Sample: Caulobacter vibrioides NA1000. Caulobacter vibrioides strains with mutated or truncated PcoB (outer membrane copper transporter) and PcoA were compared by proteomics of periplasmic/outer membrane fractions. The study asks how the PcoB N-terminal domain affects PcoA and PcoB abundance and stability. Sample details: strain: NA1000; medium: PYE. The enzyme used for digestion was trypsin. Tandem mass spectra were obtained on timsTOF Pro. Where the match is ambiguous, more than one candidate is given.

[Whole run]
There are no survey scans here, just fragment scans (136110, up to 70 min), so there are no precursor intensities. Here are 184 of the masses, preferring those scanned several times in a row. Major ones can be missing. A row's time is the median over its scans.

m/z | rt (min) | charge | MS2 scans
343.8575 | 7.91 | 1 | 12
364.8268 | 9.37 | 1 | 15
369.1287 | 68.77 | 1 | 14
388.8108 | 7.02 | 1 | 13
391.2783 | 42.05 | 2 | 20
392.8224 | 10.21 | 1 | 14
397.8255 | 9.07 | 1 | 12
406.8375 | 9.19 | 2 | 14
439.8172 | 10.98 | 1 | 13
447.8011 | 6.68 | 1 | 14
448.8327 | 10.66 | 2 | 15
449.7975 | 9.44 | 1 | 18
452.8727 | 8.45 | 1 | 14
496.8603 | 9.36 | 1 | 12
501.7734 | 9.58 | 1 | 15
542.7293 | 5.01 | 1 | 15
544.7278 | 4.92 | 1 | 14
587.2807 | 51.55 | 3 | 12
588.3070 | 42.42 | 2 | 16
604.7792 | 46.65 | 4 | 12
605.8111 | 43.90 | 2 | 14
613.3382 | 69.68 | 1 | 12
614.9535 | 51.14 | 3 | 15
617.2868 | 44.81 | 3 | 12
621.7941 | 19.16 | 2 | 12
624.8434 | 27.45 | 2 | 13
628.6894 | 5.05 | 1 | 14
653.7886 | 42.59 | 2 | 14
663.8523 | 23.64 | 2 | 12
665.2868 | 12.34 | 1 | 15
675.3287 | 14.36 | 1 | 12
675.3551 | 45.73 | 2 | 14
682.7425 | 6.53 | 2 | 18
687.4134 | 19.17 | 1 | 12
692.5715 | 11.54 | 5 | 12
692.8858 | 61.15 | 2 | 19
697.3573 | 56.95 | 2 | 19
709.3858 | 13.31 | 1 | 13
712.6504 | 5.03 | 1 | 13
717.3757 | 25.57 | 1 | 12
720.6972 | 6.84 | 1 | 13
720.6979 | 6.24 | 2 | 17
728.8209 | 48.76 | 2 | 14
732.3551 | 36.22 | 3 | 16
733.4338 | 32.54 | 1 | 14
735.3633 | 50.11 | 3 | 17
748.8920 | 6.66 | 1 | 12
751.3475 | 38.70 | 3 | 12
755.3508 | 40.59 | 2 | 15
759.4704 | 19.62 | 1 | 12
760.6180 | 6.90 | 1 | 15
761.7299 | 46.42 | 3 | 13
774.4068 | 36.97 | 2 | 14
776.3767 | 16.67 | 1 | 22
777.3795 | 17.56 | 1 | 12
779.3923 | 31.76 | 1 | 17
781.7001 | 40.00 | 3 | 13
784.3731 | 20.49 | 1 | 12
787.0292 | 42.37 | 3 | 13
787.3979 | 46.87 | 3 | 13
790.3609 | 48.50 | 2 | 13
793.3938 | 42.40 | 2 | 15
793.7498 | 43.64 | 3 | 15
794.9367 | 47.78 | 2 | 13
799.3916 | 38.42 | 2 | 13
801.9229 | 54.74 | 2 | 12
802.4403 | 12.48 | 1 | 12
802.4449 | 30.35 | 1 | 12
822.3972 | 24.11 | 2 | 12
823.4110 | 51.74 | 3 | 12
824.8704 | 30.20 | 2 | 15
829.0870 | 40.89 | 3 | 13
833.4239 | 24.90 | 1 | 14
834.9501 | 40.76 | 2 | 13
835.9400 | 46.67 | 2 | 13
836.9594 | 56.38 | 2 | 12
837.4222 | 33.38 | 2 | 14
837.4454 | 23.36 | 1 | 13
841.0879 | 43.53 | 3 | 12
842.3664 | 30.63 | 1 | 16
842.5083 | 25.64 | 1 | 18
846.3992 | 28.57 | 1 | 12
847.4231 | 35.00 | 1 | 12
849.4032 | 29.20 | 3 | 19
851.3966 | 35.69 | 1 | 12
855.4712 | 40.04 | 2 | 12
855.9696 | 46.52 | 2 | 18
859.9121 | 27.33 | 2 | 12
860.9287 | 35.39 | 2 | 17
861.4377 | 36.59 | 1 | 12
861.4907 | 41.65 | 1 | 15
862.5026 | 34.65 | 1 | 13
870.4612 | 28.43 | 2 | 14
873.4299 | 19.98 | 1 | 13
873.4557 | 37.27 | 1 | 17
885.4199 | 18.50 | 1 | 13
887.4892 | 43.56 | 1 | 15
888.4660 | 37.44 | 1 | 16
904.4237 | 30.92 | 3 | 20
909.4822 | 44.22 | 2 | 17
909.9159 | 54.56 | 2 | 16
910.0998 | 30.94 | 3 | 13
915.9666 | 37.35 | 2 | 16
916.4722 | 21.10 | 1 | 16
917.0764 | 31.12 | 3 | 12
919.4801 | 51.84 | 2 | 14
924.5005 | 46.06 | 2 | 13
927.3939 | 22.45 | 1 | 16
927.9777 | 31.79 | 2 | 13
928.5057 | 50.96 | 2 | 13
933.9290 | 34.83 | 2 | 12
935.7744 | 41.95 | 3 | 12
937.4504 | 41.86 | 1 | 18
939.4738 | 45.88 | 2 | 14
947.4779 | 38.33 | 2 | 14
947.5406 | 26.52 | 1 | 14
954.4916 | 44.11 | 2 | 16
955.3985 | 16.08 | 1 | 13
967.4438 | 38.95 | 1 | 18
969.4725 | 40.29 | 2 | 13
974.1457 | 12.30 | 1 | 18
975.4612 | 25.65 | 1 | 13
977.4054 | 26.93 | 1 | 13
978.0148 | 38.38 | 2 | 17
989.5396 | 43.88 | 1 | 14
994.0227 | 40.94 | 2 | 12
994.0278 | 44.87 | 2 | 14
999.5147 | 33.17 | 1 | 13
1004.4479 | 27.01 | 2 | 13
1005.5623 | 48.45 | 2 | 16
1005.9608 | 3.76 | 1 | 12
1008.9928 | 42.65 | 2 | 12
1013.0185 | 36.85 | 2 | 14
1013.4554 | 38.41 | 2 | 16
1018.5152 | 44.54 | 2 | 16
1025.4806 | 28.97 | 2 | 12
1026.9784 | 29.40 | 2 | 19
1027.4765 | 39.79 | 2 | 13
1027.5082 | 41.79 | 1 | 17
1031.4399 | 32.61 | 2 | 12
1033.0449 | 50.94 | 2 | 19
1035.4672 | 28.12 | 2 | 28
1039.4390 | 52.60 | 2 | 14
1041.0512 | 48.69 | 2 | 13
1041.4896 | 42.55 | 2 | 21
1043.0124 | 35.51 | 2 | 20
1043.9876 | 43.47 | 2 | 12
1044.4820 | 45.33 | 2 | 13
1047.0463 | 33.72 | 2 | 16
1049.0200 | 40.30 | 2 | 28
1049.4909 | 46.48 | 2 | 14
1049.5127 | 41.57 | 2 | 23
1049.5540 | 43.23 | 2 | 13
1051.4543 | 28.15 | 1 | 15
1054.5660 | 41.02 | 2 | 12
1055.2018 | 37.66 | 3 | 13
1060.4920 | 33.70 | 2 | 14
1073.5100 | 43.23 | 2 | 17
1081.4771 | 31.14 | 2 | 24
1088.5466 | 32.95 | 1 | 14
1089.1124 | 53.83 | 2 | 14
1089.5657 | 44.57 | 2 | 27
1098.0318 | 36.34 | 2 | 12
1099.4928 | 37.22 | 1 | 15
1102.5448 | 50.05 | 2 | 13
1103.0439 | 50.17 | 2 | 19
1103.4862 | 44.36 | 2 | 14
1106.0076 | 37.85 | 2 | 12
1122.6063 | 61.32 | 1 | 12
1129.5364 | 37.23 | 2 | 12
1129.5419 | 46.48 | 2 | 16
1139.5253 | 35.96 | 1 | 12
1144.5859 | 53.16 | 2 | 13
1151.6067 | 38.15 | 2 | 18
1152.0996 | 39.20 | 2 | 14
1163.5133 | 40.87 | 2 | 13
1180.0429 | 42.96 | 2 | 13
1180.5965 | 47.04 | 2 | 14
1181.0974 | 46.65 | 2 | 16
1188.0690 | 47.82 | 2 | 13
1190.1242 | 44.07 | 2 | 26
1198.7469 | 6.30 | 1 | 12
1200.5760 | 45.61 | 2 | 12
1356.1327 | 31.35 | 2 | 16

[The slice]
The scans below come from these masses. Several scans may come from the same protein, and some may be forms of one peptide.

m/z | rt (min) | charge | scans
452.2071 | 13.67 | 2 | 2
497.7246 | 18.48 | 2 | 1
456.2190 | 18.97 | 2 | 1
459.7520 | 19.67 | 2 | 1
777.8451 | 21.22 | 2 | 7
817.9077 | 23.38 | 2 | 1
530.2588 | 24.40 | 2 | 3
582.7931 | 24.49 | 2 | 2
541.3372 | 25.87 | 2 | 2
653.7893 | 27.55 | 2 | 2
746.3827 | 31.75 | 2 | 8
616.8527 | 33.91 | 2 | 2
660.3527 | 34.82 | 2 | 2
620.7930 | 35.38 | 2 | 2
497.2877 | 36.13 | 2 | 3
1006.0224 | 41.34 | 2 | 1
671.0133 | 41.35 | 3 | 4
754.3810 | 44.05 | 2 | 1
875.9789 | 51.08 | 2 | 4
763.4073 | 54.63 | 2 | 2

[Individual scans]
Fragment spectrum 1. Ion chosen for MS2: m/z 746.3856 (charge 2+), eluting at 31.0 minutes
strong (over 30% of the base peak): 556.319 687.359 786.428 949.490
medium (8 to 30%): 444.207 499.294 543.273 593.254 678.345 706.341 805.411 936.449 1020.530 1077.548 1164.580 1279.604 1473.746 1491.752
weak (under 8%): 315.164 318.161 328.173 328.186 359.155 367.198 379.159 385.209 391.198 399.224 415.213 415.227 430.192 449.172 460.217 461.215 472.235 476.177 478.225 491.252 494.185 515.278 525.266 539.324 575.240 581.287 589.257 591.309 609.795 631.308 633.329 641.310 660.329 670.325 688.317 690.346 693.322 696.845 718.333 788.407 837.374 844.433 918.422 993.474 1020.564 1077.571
Fragment ions: 687.359 [y6]; 556.319 [y5]; 786.428 [y7]; 949.490 [y8]; 706.341 [b7]; 543.273 [b6]; 499.294 [y4]; 1279.604 [y12]; 1491.752 [precursor]; 805.411 [b8]; 1164.580 [y11]; 1077.548 [y10]; 1020.530 [y9]; 678.345 [a7]; 936.449 [b9]; 415.213 [b4]; 515.278 [a6]; 379.159 [int SGAY]; 696.845 [y13++]; 328.186 [b3]; 472.235 [b5]; 525.266 [b6-H2O]; 993.474 [b10]; 391.198 [int GAYV]; 670.325 [y6-NH3]; 385.209 [y7-NH3++]; 631.308 [y12-H2O++]
Match: VLDSGAYVMGPQVR
Match confidence: confident
Alternative assignments: none in contention
Protein: 3-amino-5-hydroxybenzoic acid synthase family (CCNA_03726, A0A0H3CCY7)

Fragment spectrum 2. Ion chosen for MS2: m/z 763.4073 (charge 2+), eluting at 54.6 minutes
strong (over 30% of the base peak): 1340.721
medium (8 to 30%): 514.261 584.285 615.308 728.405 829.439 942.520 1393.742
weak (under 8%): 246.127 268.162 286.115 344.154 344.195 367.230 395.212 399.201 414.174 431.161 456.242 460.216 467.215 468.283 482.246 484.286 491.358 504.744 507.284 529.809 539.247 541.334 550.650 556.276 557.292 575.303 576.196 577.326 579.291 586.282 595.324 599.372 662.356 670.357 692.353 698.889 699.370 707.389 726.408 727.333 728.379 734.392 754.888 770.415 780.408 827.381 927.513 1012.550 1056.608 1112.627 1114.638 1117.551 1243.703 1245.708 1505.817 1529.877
Fragment ions: 1340.721 [y13]; 829.439 [y8]; 942.520 [y9]; 514.261 [y5]; 615.308 [y6]; 584.285 [b7]; 1393.742 [y14-H2O]; 1112.627 [y11]; 754.888 [precursor-NH3++]; 780.408 [b9-H2O]; 344.154 [y3]; 1012.550 [b11]
Match: GGAPMGLLTLTGLTSH
Match confidence: confident
Alternative assignments: none in contention
Protein: Acetyltransferase (CCNA_01531, A0A0H3C9M8)

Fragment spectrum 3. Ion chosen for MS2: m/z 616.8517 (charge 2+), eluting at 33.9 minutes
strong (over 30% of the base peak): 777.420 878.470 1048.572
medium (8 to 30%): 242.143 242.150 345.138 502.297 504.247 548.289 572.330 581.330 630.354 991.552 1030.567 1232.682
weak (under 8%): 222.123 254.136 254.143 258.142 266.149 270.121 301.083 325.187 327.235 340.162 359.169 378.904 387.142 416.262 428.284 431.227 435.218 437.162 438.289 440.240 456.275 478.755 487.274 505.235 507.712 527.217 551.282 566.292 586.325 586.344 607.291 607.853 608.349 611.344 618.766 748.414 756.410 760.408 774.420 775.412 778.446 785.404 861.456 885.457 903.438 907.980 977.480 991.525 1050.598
Fragment ions: 878.470 [y7]; 1048.572 [y9]; 777.420 [y6]; 630.354 [y5]; 502.297 [y4]; 1030.567 [y9-H2O]; 991.552 [y8]; 572.330 [y10-H2O++]; 242.150 [b3]; 581.330 [y10++]; 505.235 [int TFQQ]; 608.349 [precursor-H2O++ M+1]; 428.284 [a5]; 487.274 [y8-H2O++]; 456.275 [b5]; 607.853 [precursor-H2O++]; 431.227 [y7-NH3++]; 258.142 [y2-NH3]; 861.456 [y7-NH3]
Match: ALGLTFQQVQK
Match confidence: confident
Alternative assignments: none in contention
Protein: HipB-family transcriptional regulator (CCNA_02755, A0A0H3CBD7)

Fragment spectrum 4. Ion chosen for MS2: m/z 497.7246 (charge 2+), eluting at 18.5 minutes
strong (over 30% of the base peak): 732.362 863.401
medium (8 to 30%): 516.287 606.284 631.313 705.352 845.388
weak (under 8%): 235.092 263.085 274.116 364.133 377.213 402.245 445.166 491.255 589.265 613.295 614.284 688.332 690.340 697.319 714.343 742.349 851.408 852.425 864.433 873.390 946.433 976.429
Fragment ions: 732.362 [y6]; 863.401 [y7]; 631.313 [y5]; 516.287 [y4]; 845.388 [y7-H2O]; 714.343 [y6-H2O]; 402.245 [y3]; 235.092 [a2]; 364.133 [b3]; 263.085 [b2]; 445.166 [int TDNN]; 614.284 [y5-NH3]
Match: MMTDNNIR
Match confidence: confident
Alternative assignments: none in contention
Protein: Thiol:disulfide interchange protein dsbA (CCNA_00379, A0A0H3C562)

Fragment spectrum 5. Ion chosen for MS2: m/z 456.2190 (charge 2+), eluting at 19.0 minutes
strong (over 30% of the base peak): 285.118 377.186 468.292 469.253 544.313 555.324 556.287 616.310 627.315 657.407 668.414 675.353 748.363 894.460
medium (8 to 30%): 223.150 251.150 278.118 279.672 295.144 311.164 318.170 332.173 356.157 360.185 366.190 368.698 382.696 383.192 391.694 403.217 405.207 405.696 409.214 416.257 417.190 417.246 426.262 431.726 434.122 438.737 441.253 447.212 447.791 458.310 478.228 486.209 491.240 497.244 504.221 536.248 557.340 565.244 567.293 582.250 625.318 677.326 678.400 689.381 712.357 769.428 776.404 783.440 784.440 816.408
Fragment ions: 285.118 [y2]; 377.186 [y6++]; 469.253 [int HLFA]; 627.315 [b6]; 616.310 [y5]; 556.287 [b5]; 409.214 [b4]; 405.696 [y7++]; 382.696 [b7++]; 447.212 [precursor-H2O++]; 356.157 [y3]
Match: TGHLFAHE
Match confidence: confident
Alternative assignments: none in contention
Protein: Acetylornithine aminotransferase 1 (argD1, Q9AAL3)

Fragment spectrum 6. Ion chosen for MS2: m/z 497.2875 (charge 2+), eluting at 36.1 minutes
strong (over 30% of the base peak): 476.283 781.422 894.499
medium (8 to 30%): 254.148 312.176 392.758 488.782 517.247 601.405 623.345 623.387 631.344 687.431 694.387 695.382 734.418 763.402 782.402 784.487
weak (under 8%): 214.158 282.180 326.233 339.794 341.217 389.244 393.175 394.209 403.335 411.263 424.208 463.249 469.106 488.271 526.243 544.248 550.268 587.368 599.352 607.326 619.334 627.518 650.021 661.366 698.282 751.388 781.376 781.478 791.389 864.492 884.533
Fragment ions: 781.422 [y7]; 476.283 [y4]; 894.499 [y8]; 623.345 [y5]; 763.402 [y7-H2O]; 488.782 [precursor-NH3++]; 694.387 [y6]; 312.176 [y5++]; 389.244 [y3]; 282.180 [b3-H2O]; 393.175 [int SAFS]
Match: VLSAFSLTR
Match confidence: confident
Alternative assignments: none in contention
Protein: Conserved transmembrane protein (CCNA_02679, A0A0H3CCQ7)

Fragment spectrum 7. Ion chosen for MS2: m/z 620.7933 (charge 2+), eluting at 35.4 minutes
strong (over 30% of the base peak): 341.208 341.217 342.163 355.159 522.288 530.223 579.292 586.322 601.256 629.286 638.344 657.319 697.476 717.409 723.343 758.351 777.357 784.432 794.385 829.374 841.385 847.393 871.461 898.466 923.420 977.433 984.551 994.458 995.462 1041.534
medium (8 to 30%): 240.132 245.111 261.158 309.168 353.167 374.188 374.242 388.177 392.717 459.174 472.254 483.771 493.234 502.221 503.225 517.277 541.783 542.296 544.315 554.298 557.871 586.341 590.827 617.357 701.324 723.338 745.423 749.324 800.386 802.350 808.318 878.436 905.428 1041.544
Fragment ions: 923.420 [b9]; 794.385 [b8]; 579.292 [b5]; 995.462 [b10 M+1]; 994.458 [b10]; 829.374 [y9-H2O]; 977.433 [b10-NH3]; 723.343 [b7]; 777.357 [b8-NH3]; 905.428 [b9-H2O]
Match: VFFANSGAEAVE
Match confidence: confident
Alternative assignments: none in contention
Protein: Acetylornithine aminotransferase 1 (argD1, Q9AAL3)

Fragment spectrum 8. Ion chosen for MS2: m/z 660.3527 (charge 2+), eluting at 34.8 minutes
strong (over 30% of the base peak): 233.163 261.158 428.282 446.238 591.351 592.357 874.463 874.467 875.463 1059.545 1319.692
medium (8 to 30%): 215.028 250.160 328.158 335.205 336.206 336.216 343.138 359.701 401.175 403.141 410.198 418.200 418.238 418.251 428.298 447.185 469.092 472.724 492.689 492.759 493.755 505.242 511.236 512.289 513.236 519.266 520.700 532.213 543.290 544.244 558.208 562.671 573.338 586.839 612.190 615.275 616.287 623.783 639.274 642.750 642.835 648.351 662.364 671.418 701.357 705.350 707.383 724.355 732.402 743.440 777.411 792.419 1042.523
Fragment ions: 874.467 [y8]; 875.463 [y8 M+1]; 233.163 [a2]; 1059.545 [y10]; 428.282 [y4]; 1319.692 [precursor]; 446.238 [b4]; 261.158 [b2]; 591.351 [y5]; 777.411 [y7]; 543.290 [b5]; 1042.523 [y10-NH3]; 492.759 [y9-H2O++]; 447.185 [int PADY]; 615.275 [int PADYPA]
Match: LFGQPADYPAIK
Match confidence: leaning
Alternative assignments: none in contention
Protein: 3-amino-5-hydroxybenzoic acid synthase family (CCNA_03726, A0A0H3CCY7), if the peptide is right

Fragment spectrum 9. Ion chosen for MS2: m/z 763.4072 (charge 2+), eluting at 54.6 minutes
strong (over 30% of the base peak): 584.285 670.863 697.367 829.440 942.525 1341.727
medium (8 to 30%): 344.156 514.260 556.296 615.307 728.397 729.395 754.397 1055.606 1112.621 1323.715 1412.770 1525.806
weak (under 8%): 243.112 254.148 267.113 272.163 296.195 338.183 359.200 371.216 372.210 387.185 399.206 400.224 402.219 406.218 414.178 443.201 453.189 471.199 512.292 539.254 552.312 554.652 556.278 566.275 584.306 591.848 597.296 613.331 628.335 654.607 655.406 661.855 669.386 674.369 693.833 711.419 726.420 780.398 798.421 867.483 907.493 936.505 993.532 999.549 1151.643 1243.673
Same precursor as scan 2 and at about the same time. The peaks in common include scan 2's b7, y3, y5, y6, y8, y9 and y11.
Fragment ions: 670.863 [y13++]; 829.440 [y8]; 942.525 [y9]; 584.285 [b7]; 697.367 [b8]; 615.307 [y6]; 1112.621 [y11]; 1525.806 [precursor]; 514.260 [y5]; 754.397 [precursor-H2O++]; 344.156 [y3]; 1055.606 [y10]; 728.397 [y7]; 512.292 [int PMGLL]; 406.218 [y8-H2O++]; 243.112 [y2]; 613.331 [y12-H2O++]; 414.178 [b5]; 1243.673 [y12]; 399.206 [int PMGL]; 566.275 [b7-H2O]; 453.189 [b6-H2O]; 471.199 [b6]; 661.855 [y13-H2O++]; 780.398 [b9-H2O]; 597.296 [y6-H2O]; 798.421 [b9]
Match: GGAPMGLLTLTGLTSH
Match confidence: confident
Alternative assignments: none in contention
Protein: Acetyltransferase (CCNA_01531, A0A0H3C9M8)

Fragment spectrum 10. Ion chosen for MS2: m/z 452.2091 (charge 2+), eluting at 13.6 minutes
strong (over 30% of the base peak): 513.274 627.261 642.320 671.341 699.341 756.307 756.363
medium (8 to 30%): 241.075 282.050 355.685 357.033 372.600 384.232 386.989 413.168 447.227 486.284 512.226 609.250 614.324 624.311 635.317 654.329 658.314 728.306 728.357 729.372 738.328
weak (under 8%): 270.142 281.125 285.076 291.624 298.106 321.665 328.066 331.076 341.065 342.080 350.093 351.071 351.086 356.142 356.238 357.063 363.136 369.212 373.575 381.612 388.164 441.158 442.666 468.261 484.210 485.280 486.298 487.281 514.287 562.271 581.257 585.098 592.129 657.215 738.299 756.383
Fragment ions: 642.320 [b6]; 756.363 [b8]; 513.274 [b5]; 699.341 [b7]; 614.324 [a6]; 624.311 [b6-H2O]; 384.232 [b4]; 321.665 [b6++]; 356.238 [a4]; 485.280 [a5]
Match: RLGGEEGGE
Match confidence: fairly confident
Alternative assignments: none in contention
Protein: Thiol:disulfide interchange protein dsbA (CCNA_00379, A0A0H3C562)

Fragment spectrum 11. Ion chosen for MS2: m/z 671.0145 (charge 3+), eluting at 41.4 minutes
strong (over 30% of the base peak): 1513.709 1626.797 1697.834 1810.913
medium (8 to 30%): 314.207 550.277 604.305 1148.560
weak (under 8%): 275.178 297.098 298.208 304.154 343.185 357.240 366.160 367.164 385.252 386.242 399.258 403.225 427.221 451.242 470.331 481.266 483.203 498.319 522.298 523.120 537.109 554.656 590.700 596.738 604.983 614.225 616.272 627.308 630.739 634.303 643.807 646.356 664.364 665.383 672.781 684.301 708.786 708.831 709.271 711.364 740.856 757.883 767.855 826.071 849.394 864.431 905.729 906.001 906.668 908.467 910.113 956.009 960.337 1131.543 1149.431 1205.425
Fragment ions: 1810.913 [y16]; 1513.709 [y13]; 1697.834 [y15]; 1626.797 [y14]; 1148.560 [y10]; 314.207 [b3]; 708.831 [y12++]; 403.225 [y3]; 634.303 [y11-H2O++]; 366.160 [int PMH]; 1131.543 [y10-NH3]
Match: TVLALPMHPYLGAEDQQK
Match confidence: leaning
Alternative assignments: none in contention
Protein: 3-amino-5-hydroxybenzoic acid synthase family (CCNA_03726, A0A0H3CCY7), if the peptide is right

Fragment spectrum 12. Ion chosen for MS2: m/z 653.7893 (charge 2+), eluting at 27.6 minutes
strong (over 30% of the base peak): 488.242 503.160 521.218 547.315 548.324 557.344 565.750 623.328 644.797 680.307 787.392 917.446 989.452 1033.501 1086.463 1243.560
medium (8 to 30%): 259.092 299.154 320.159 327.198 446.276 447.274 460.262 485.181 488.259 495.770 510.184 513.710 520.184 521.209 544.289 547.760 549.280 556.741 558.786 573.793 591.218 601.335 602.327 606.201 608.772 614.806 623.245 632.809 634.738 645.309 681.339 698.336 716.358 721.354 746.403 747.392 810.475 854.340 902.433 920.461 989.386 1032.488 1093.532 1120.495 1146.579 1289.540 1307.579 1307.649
Fragment ions: 644.797 [precursor-H2O++]; 989.452 [y9]; 488.242 [y4]; 787.392 [y7]; 716.358 [y6]; 1120.495 [y10]; 520.184 [b4]; 601.335 [y5]; 902.433 [y8]; 591.218 [b5]; 698.336 [y6-H2O]
Match: WMSDADLPSRE
Match confidence: confident
Alternative assignments: none in contention
Protein: Acetyltransferase (CCNA_01531, A0A0H3C9M8)

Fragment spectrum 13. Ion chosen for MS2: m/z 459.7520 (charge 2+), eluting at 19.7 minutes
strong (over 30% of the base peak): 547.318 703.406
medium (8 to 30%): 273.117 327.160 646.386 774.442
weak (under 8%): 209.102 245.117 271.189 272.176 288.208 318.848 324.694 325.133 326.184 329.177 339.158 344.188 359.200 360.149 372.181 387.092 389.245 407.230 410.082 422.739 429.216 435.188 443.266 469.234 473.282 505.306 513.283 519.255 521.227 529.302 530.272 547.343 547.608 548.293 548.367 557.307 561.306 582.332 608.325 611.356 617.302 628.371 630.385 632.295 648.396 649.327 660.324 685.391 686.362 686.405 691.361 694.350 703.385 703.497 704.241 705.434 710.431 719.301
Fragment ions: 547.318 [y5]; 703.406 [y7]; 646.386 [y6]; 774.442 [y8]; 273.117 [b4]; 389.245 [y3]; 372.181 [b5]; 443.266 [y4-NH3]; 529.302 [y5-H2O]; 685.391 [y7-H2O]; 628.371 [y6-H2O]
Match: GSAGVSATLR
Match confidence: confident
Alternative assignments: none in contention
Protein: Conserved transmembrane protein (CCNA_02679, A0A0H3CCQ7)

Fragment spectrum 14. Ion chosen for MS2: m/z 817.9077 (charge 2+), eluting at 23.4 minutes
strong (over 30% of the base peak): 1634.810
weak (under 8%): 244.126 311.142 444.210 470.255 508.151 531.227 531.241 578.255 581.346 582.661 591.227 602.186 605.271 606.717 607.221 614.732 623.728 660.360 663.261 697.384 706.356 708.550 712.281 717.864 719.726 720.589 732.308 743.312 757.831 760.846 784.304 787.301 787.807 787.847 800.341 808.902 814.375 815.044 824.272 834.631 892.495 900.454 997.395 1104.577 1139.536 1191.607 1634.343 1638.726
Fragment ions: 1634.810 [precursor]; 743.312 [b7]; 581.346 [y5]; 892.495 [y8]; 1104.577 [y10]; 531.241 [b5]; 717.864 [y13++]; 808.902 [precursor-H2O++]; 1191.607 [y11]; 660.360 [y12++]; 444.210 [b4]
Match: AEDKSPDPVDIHVGR
Match confidence: fairly confident
Alternative assignments: none in contention
Protein: HipB-family transcriptional regulator (CCNA_02755, A0A0H3CBD7)

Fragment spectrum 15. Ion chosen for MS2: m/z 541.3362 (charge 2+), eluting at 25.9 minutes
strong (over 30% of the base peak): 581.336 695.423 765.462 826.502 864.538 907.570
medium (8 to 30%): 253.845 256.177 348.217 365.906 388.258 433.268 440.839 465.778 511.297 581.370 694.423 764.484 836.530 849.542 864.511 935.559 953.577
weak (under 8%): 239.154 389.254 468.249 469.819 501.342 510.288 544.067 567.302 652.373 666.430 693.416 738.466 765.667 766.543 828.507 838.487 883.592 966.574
Fragment ions: 765.462 [b7]; 581.336 [b5]; 864.538 [b8]; 907.570 [a9]; 826.502 [y8]; 935.559 [b9]; 836.530 [a8]; 388.258 [y4]; 694.423 [b6]; 256.177 [b2]; 666.430 [a6]; 501.342 [y5]; 510.288 [int PDIIA]; 239.154 [b2-NH3]; 468.249 [b4]
Match: VRPDIIAVAK
Match confidence: confident
Alternative assignments: none in contention
Protein: Acetylornithine aminotransferase 1 (argD1, Q9AAL3)

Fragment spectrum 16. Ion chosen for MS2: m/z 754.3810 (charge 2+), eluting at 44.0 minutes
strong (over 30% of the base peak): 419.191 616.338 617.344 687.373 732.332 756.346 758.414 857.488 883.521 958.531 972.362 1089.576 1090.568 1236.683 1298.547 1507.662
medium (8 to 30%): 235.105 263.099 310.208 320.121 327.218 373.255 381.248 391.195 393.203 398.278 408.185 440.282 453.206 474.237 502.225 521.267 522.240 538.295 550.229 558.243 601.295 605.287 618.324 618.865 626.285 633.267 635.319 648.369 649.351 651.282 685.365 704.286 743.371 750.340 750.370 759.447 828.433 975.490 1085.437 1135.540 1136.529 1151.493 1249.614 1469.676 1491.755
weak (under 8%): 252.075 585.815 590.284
Fragment ions: 758.414 [y8]; 958.531 [y10]; 419.191 [b4]; 687.373 [y7]; 616.338 [y6]; 857.488 [y9]; 1089.576 [y11]; 732.332 [b7-H2O]; 263.099 [b2]; 235.105 [a2]; 633.267 [b6-H2O]; 320.121 [b3]; 651.282 [b6]; 391.195 [a4]; 373.255 [y3]; 750.340 [b7]; 550.229 [b5]; 522.240 [a5]; 585.815 [y12-H2O++]
Match: DFGVMTVAAGADVVR
Match confidence: confident
Alternative assignments: none in contention
Protein: Acetylornithine aminotransferase 1 (argD1, Q9AAL3)

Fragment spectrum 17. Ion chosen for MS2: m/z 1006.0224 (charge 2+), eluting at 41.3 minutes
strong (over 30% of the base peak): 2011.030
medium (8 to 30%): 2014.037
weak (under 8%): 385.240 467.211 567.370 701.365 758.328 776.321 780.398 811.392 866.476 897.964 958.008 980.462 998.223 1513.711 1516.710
Fragment ions: 2011.030 [precursor]; 1513.711 [y13]; 385.240 [b4]; 758.328 [y7-NH3]
Match: TVLALPMHPYLGAEDQQK
Match confidence: tentative
Alternative assignments: none in contention
Protein: 3-amino-5-hydroxybenzoic acid synthase family (CCNA_03726, A0A0H3CCY7), if the peptide is right

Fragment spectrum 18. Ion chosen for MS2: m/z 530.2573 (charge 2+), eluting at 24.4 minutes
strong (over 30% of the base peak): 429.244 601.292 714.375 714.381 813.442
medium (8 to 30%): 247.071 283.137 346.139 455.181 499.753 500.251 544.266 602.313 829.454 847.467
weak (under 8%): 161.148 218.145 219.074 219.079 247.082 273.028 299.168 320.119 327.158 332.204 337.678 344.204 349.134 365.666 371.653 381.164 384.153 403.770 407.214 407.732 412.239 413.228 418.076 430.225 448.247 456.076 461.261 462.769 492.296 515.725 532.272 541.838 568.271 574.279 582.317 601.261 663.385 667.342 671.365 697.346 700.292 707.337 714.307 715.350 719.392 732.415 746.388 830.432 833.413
Fragment ions: 601.292 [y6]; 429.244 [y4]; 714.381 [y7]; 813.442 [y8]; 247.071 [b2]; 346.139 [b3]; 544.266 [y5]; 283.137 [int PNA]; 219.079 [a2]; 697.346 [y7-NH3]; 218.145 [y2]
Match: DMVLGDPNAK
Match confidence: confident
Alternative assignments: none in contention
Protein: Thiol:disulfide interchange protein dsbA (CCNA_00379, A0A0H3C562)

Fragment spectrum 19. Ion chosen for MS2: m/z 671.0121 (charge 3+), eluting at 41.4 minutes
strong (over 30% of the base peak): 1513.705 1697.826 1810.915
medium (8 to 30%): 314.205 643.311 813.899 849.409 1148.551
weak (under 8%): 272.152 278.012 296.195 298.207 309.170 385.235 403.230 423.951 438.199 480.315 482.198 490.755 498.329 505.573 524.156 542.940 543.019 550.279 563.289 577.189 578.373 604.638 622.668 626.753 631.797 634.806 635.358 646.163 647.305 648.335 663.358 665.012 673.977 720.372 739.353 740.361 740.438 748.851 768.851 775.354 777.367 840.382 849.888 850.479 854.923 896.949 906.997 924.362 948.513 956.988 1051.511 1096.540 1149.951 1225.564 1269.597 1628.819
Fragment ions: 1810.915 [y16]; 1513.705 [y13]; 1697.826 [y15]; 849.409 [y15++]; 813.899 [y14++]; 1148.551 [y10]; 314.205 [b3]; 643.311 [y11++]; 1051.511 [y9]; 634.806 [y11-NH3++]; 647.305 [y5]; 296.195 [b3-H2O]; 498.329 [b5]; 896.949 [y16-H2O++]; 665.012 [precursor-H2O+++]; 748.851 [y13-NH3++]; 403.230 [y3]; 480.315 [b5-H2O]; 775.354 [y7]; 739.353 [int PMHPYL]
Match: TVLALPMHPYLGAEDQQK
Match confidence: confident
Alternative assignments: none in contention
Protein: 3-amino-5-hydroxybenzoic acid synthase family (CCNA_03726, A0A0H3CCY7)

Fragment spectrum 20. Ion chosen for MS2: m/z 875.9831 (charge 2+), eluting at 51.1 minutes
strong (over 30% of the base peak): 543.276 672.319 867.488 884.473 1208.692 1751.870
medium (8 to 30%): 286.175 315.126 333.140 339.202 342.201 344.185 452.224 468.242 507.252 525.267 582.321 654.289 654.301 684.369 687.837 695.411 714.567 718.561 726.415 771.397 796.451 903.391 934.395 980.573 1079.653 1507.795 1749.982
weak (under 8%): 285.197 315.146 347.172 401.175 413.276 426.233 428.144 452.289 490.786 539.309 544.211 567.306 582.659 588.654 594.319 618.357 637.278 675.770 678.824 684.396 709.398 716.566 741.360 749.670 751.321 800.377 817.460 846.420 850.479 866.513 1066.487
Fragment ions: 672.319 [y6]; 543.276 [y5]; 884.473 [y8]; 1208.692 [b12]; 867.488 [b9]; 980.573 [b10]; 771.397 [y7]; 654.301 [y6-H2O]; 1079.653 [b11]; 339.202 [int PIQ]; 315.126 [y3-H2O]; 525.267 [y5-H2O]; 342.201 [int LVE]; 582.321 [int PQTAAI]; 286.175 [b3]; 468.242 [int EPIQ]; 333.140 [y3]; 594.319 [b6-H2O]; 850.479 [b9-NH3]
Match: AITPQTAAILVEPIQGE
Match confidence: fairly confident
Alternative assignments: none in contention
Protein: Acetylornithine aminotransferase 1 (argD1, Q9AAL3)

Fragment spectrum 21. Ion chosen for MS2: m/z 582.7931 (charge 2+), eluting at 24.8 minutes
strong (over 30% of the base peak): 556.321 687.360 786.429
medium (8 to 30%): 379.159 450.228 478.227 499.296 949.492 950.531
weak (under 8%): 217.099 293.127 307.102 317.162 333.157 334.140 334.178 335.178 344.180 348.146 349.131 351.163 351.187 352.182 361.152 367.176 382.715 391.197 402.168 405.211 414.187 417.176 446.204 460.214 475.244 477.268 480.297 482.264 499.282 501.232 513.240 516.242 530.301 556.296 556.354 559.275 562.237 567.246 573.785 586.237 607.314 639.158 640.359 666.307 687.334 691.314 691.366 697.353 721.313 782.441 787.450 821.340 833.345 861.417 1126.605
Relative to scan 1, the neutral mass is about 327.18 Da lighter. Recurring here: that scan's y4, y5, y6, y7 and y8. Moved by the same mass: scan 1's b7 to 379.159 (b4 here), b8 to 478.227 (b5 here).
Fragment ions: 687.360 [y6]; 556.321 [y5]; 786.429 [y7]; 949.492 [y8]; 499.296 [y4]; 379.159 [b4]; 478.227 [b5]; 351.163 [a4]; 344.180 [y6++]; 460.214 [b5-H2O]; 391.197 [int GAYV]; 361.152 [b4-H2O]; 573.785 [precursor-H2O++]; 475.244 [y8++]; 482.264 [y4-NH3]
Match: SGAYVMGPQVR
Match confidence: confident
Alternative assignments: none in contention
Protein: 3-amino-5-hydroxybenzoic acid synthase family (CCNA_03726, A0A0H3CCY7)

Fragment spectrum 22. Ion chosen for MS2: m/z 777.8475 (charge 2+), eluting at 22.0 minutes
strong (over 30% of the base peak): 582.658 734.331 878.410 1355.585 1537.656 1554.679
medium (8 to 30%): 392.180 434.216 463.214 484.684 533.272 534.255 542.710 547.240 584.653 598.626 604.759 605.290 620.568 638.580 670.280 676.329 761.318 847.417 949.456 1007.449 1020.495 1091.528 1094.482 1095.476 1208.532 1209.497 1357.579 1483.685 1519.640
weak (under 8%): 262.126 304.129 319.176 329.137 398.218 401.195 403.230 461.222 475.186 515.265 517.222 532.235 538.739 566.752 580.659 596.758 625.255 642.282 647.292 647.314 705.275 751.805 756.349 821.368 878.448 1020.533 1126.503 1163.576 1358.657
Fragment ions: 1554.679 [precursor]; 1355.585 [y12]; 734.331 [y7]; 1007.449 [y9]; 847.417 [y8]; 1208.532 [y11]; 1094.482 [y10]; 604.759 [y11++]; 461.222 [b4]; 319.176 [a3]; 538.739 [y10-H2O++]; 821.368 [b7]; 647.292 [y6]; 403.230 [y4]
Match: AQFNSC(cam)LSDENAAK
Match confidence: confident
Alternative assignments: none in contention
Protein: Thiol:disulfide interchange protein dsbA (CCNA_00379, A0A0H3C562)

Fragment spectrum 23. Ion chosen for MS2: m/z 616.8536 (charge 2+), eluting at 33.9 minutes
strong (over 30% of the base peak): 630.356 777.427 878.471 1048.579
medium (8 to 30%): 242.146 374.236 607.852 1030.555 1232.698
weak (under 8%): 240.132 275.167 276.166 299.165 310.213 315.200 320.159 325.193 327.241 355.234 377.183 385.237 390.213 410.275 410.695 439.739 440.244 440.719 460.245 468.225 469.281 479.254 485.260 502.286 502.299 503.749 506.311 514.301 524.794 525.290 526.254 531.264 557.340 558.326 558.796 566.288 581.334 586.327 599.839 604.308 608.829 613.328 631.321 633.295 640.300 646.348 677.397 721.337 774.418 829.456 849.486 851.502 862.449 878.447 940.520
Same precursor as scan 3 and at about the same time. Shared peaks include that scan's b3, y4, y5, y6, y7, y9 and y10++.
Fragment ions: 878.471 [y7]; 1048.579 [y9]; 630.356 [y5]; 777.427 [y6]; 374.236 [y3]; 242.146 [b3]; 1030.555 [y9-H2O]; 607.852 [precursor-H2O++]; 1232.698 [precursor]; 327.241 [a4]; 581.334 [y10++]; 502.299 [y4]; 355.234 [b4]; 613.328 [y5-NH3]; 940.520 [b9-H2O]; 377.183 [int TFQ]; 275.167 [y2]; 524.794 [y9++]; 439.739 [y7++]
Match: ALGLTFQQVQK
Match confidence: confident
Alternative assignments: none in contention
Protein: HipB-family transcriptional regulator (CCNA_02755, A0A0H3CBD7)

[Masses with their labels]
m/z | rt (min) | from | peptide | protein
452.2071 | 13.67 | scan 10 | RLGGEEGGE | Thiol:disulfide interchange protein dsbA (A0A0H3C562)
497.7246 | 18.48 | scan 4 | MMTDNNIR | Thiol:disulfide interchange protein dsbA (A0A0H3C562)
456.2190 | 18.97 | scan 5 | TGHLFAHE | argD1
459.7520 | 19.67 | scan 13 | GSAGVSATLR | Conserved transmembrane protein (A0A0H3CCQ7)
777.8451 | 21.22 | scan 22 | AQFNSC(cam)LSDENAAK | Thiol:disulfide interchange protein dsbA (A0A0H3C562)
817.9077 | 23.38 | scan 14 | AEDKSPDPVDIHVGR | HipB-family transcriptional regulator (A0A0H3CBD7)
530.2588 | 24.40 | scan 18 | DMVLGDPNAK | Thiol:disulfide interchange protein dsbA (A0A0H3C562)
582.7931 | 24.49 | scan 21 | SGAYVMGPQVR | 3-amino-5-hydroxybenzoic acid synthase family (A0A0H3CCY7)
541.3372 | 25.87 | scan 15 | VRPDIIAVAK | argD1
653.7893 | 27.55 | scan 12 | WMSDADLPSRE | Acetyltransferase (A0A0H3C9M8)
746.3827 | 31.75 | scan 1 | VLDSGAYVMGPQVR | 3-amino-5-hydroxybenzoic acid synthase family (A0A0H3CCY7)
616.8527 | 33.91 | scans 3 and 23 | ALGLTFQQVQK | HipB-family transcriptional regulator (A0A0H3CBD7)
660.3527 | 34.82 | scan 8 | LFGQPADYPAIK (uncertain) | 3-amino-5-hydroxybenzoic acid synthase family (A0A0H3CCY7), if the peptide is right
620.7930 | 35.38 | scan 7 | VFFANSGAEAVE | argD1
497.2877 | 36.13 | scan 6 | VLSAFSLTR | Conserved transmembrane protein (A0A0H3CCQ7)
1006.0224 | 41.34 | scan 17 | TVLALPMHPYLGAEDQQK (only a guess) | 3-amino-5-hydroxybenzoic acid synthase family (A0A0H3CCY7), if the peptide is right
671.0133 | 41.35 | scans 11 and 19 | TVLALPMHPYLGAEDQQK | 3-amino-5-hydroxybenzoic acid synthase family (A0A0H3CCY7)
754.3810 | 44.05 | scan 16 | DFGVMTVAAGADVVR | argD1
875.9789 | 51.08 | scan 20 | AITPQTAAILVEPIQGE | argD1
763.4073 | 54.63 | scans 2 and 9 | GGAPMGLLTLTGLTSH | Acetyltransferase (A0A0H3C9M8)

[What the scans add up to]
- Scans 1, 19 and 21: 3 peptides of 3-amino-5-hydroxybenzoic acid synthase family (CCNA_03726, A0A0H3CCY7). These scans cover residues 26-39 and 359-376 of its 386 residues. Scans 8, 11 and 17 may belong here too.
- Scans 2, 9 and 12: 2 peptides of Acetyltransferase (CCNA_01531, A0A0H3C9M8). These scans cover residues 27-37 and 60-75 of its 184 residues.
- Scans 3, 14 and 23: 2 peptides of HipB-family transcriptional regulator (CCNA_02755, A0A0H3CBD7). These scans cover residues 2-16 and 35-45 of its 132 residues.
- Scans 4, 10, 18 and 22: 4 peptides of Thiol:disulfide interchange protein dsbA (CCNA_00379, A0A0H3C562). These scans cover residues 32-41, 142-155, 163-170 and 181-189 of its 204 residues.
- Scans 5, 7, 15, 16 and 20: 5 peptides of Acetylornithine aminotransferase 1 (argD1, Q9AAL3). These scans cover residues 89-100, 169-185, 222-229, 233-242 and 347-361 of its 392 residues.
- Scans 6 and 13: 2 peptides of Conserved transmembrane protein (CCNA_02679, A0A0H3CCQ7). These scans cover residues 4-13 and 178-186 of its 250 residues.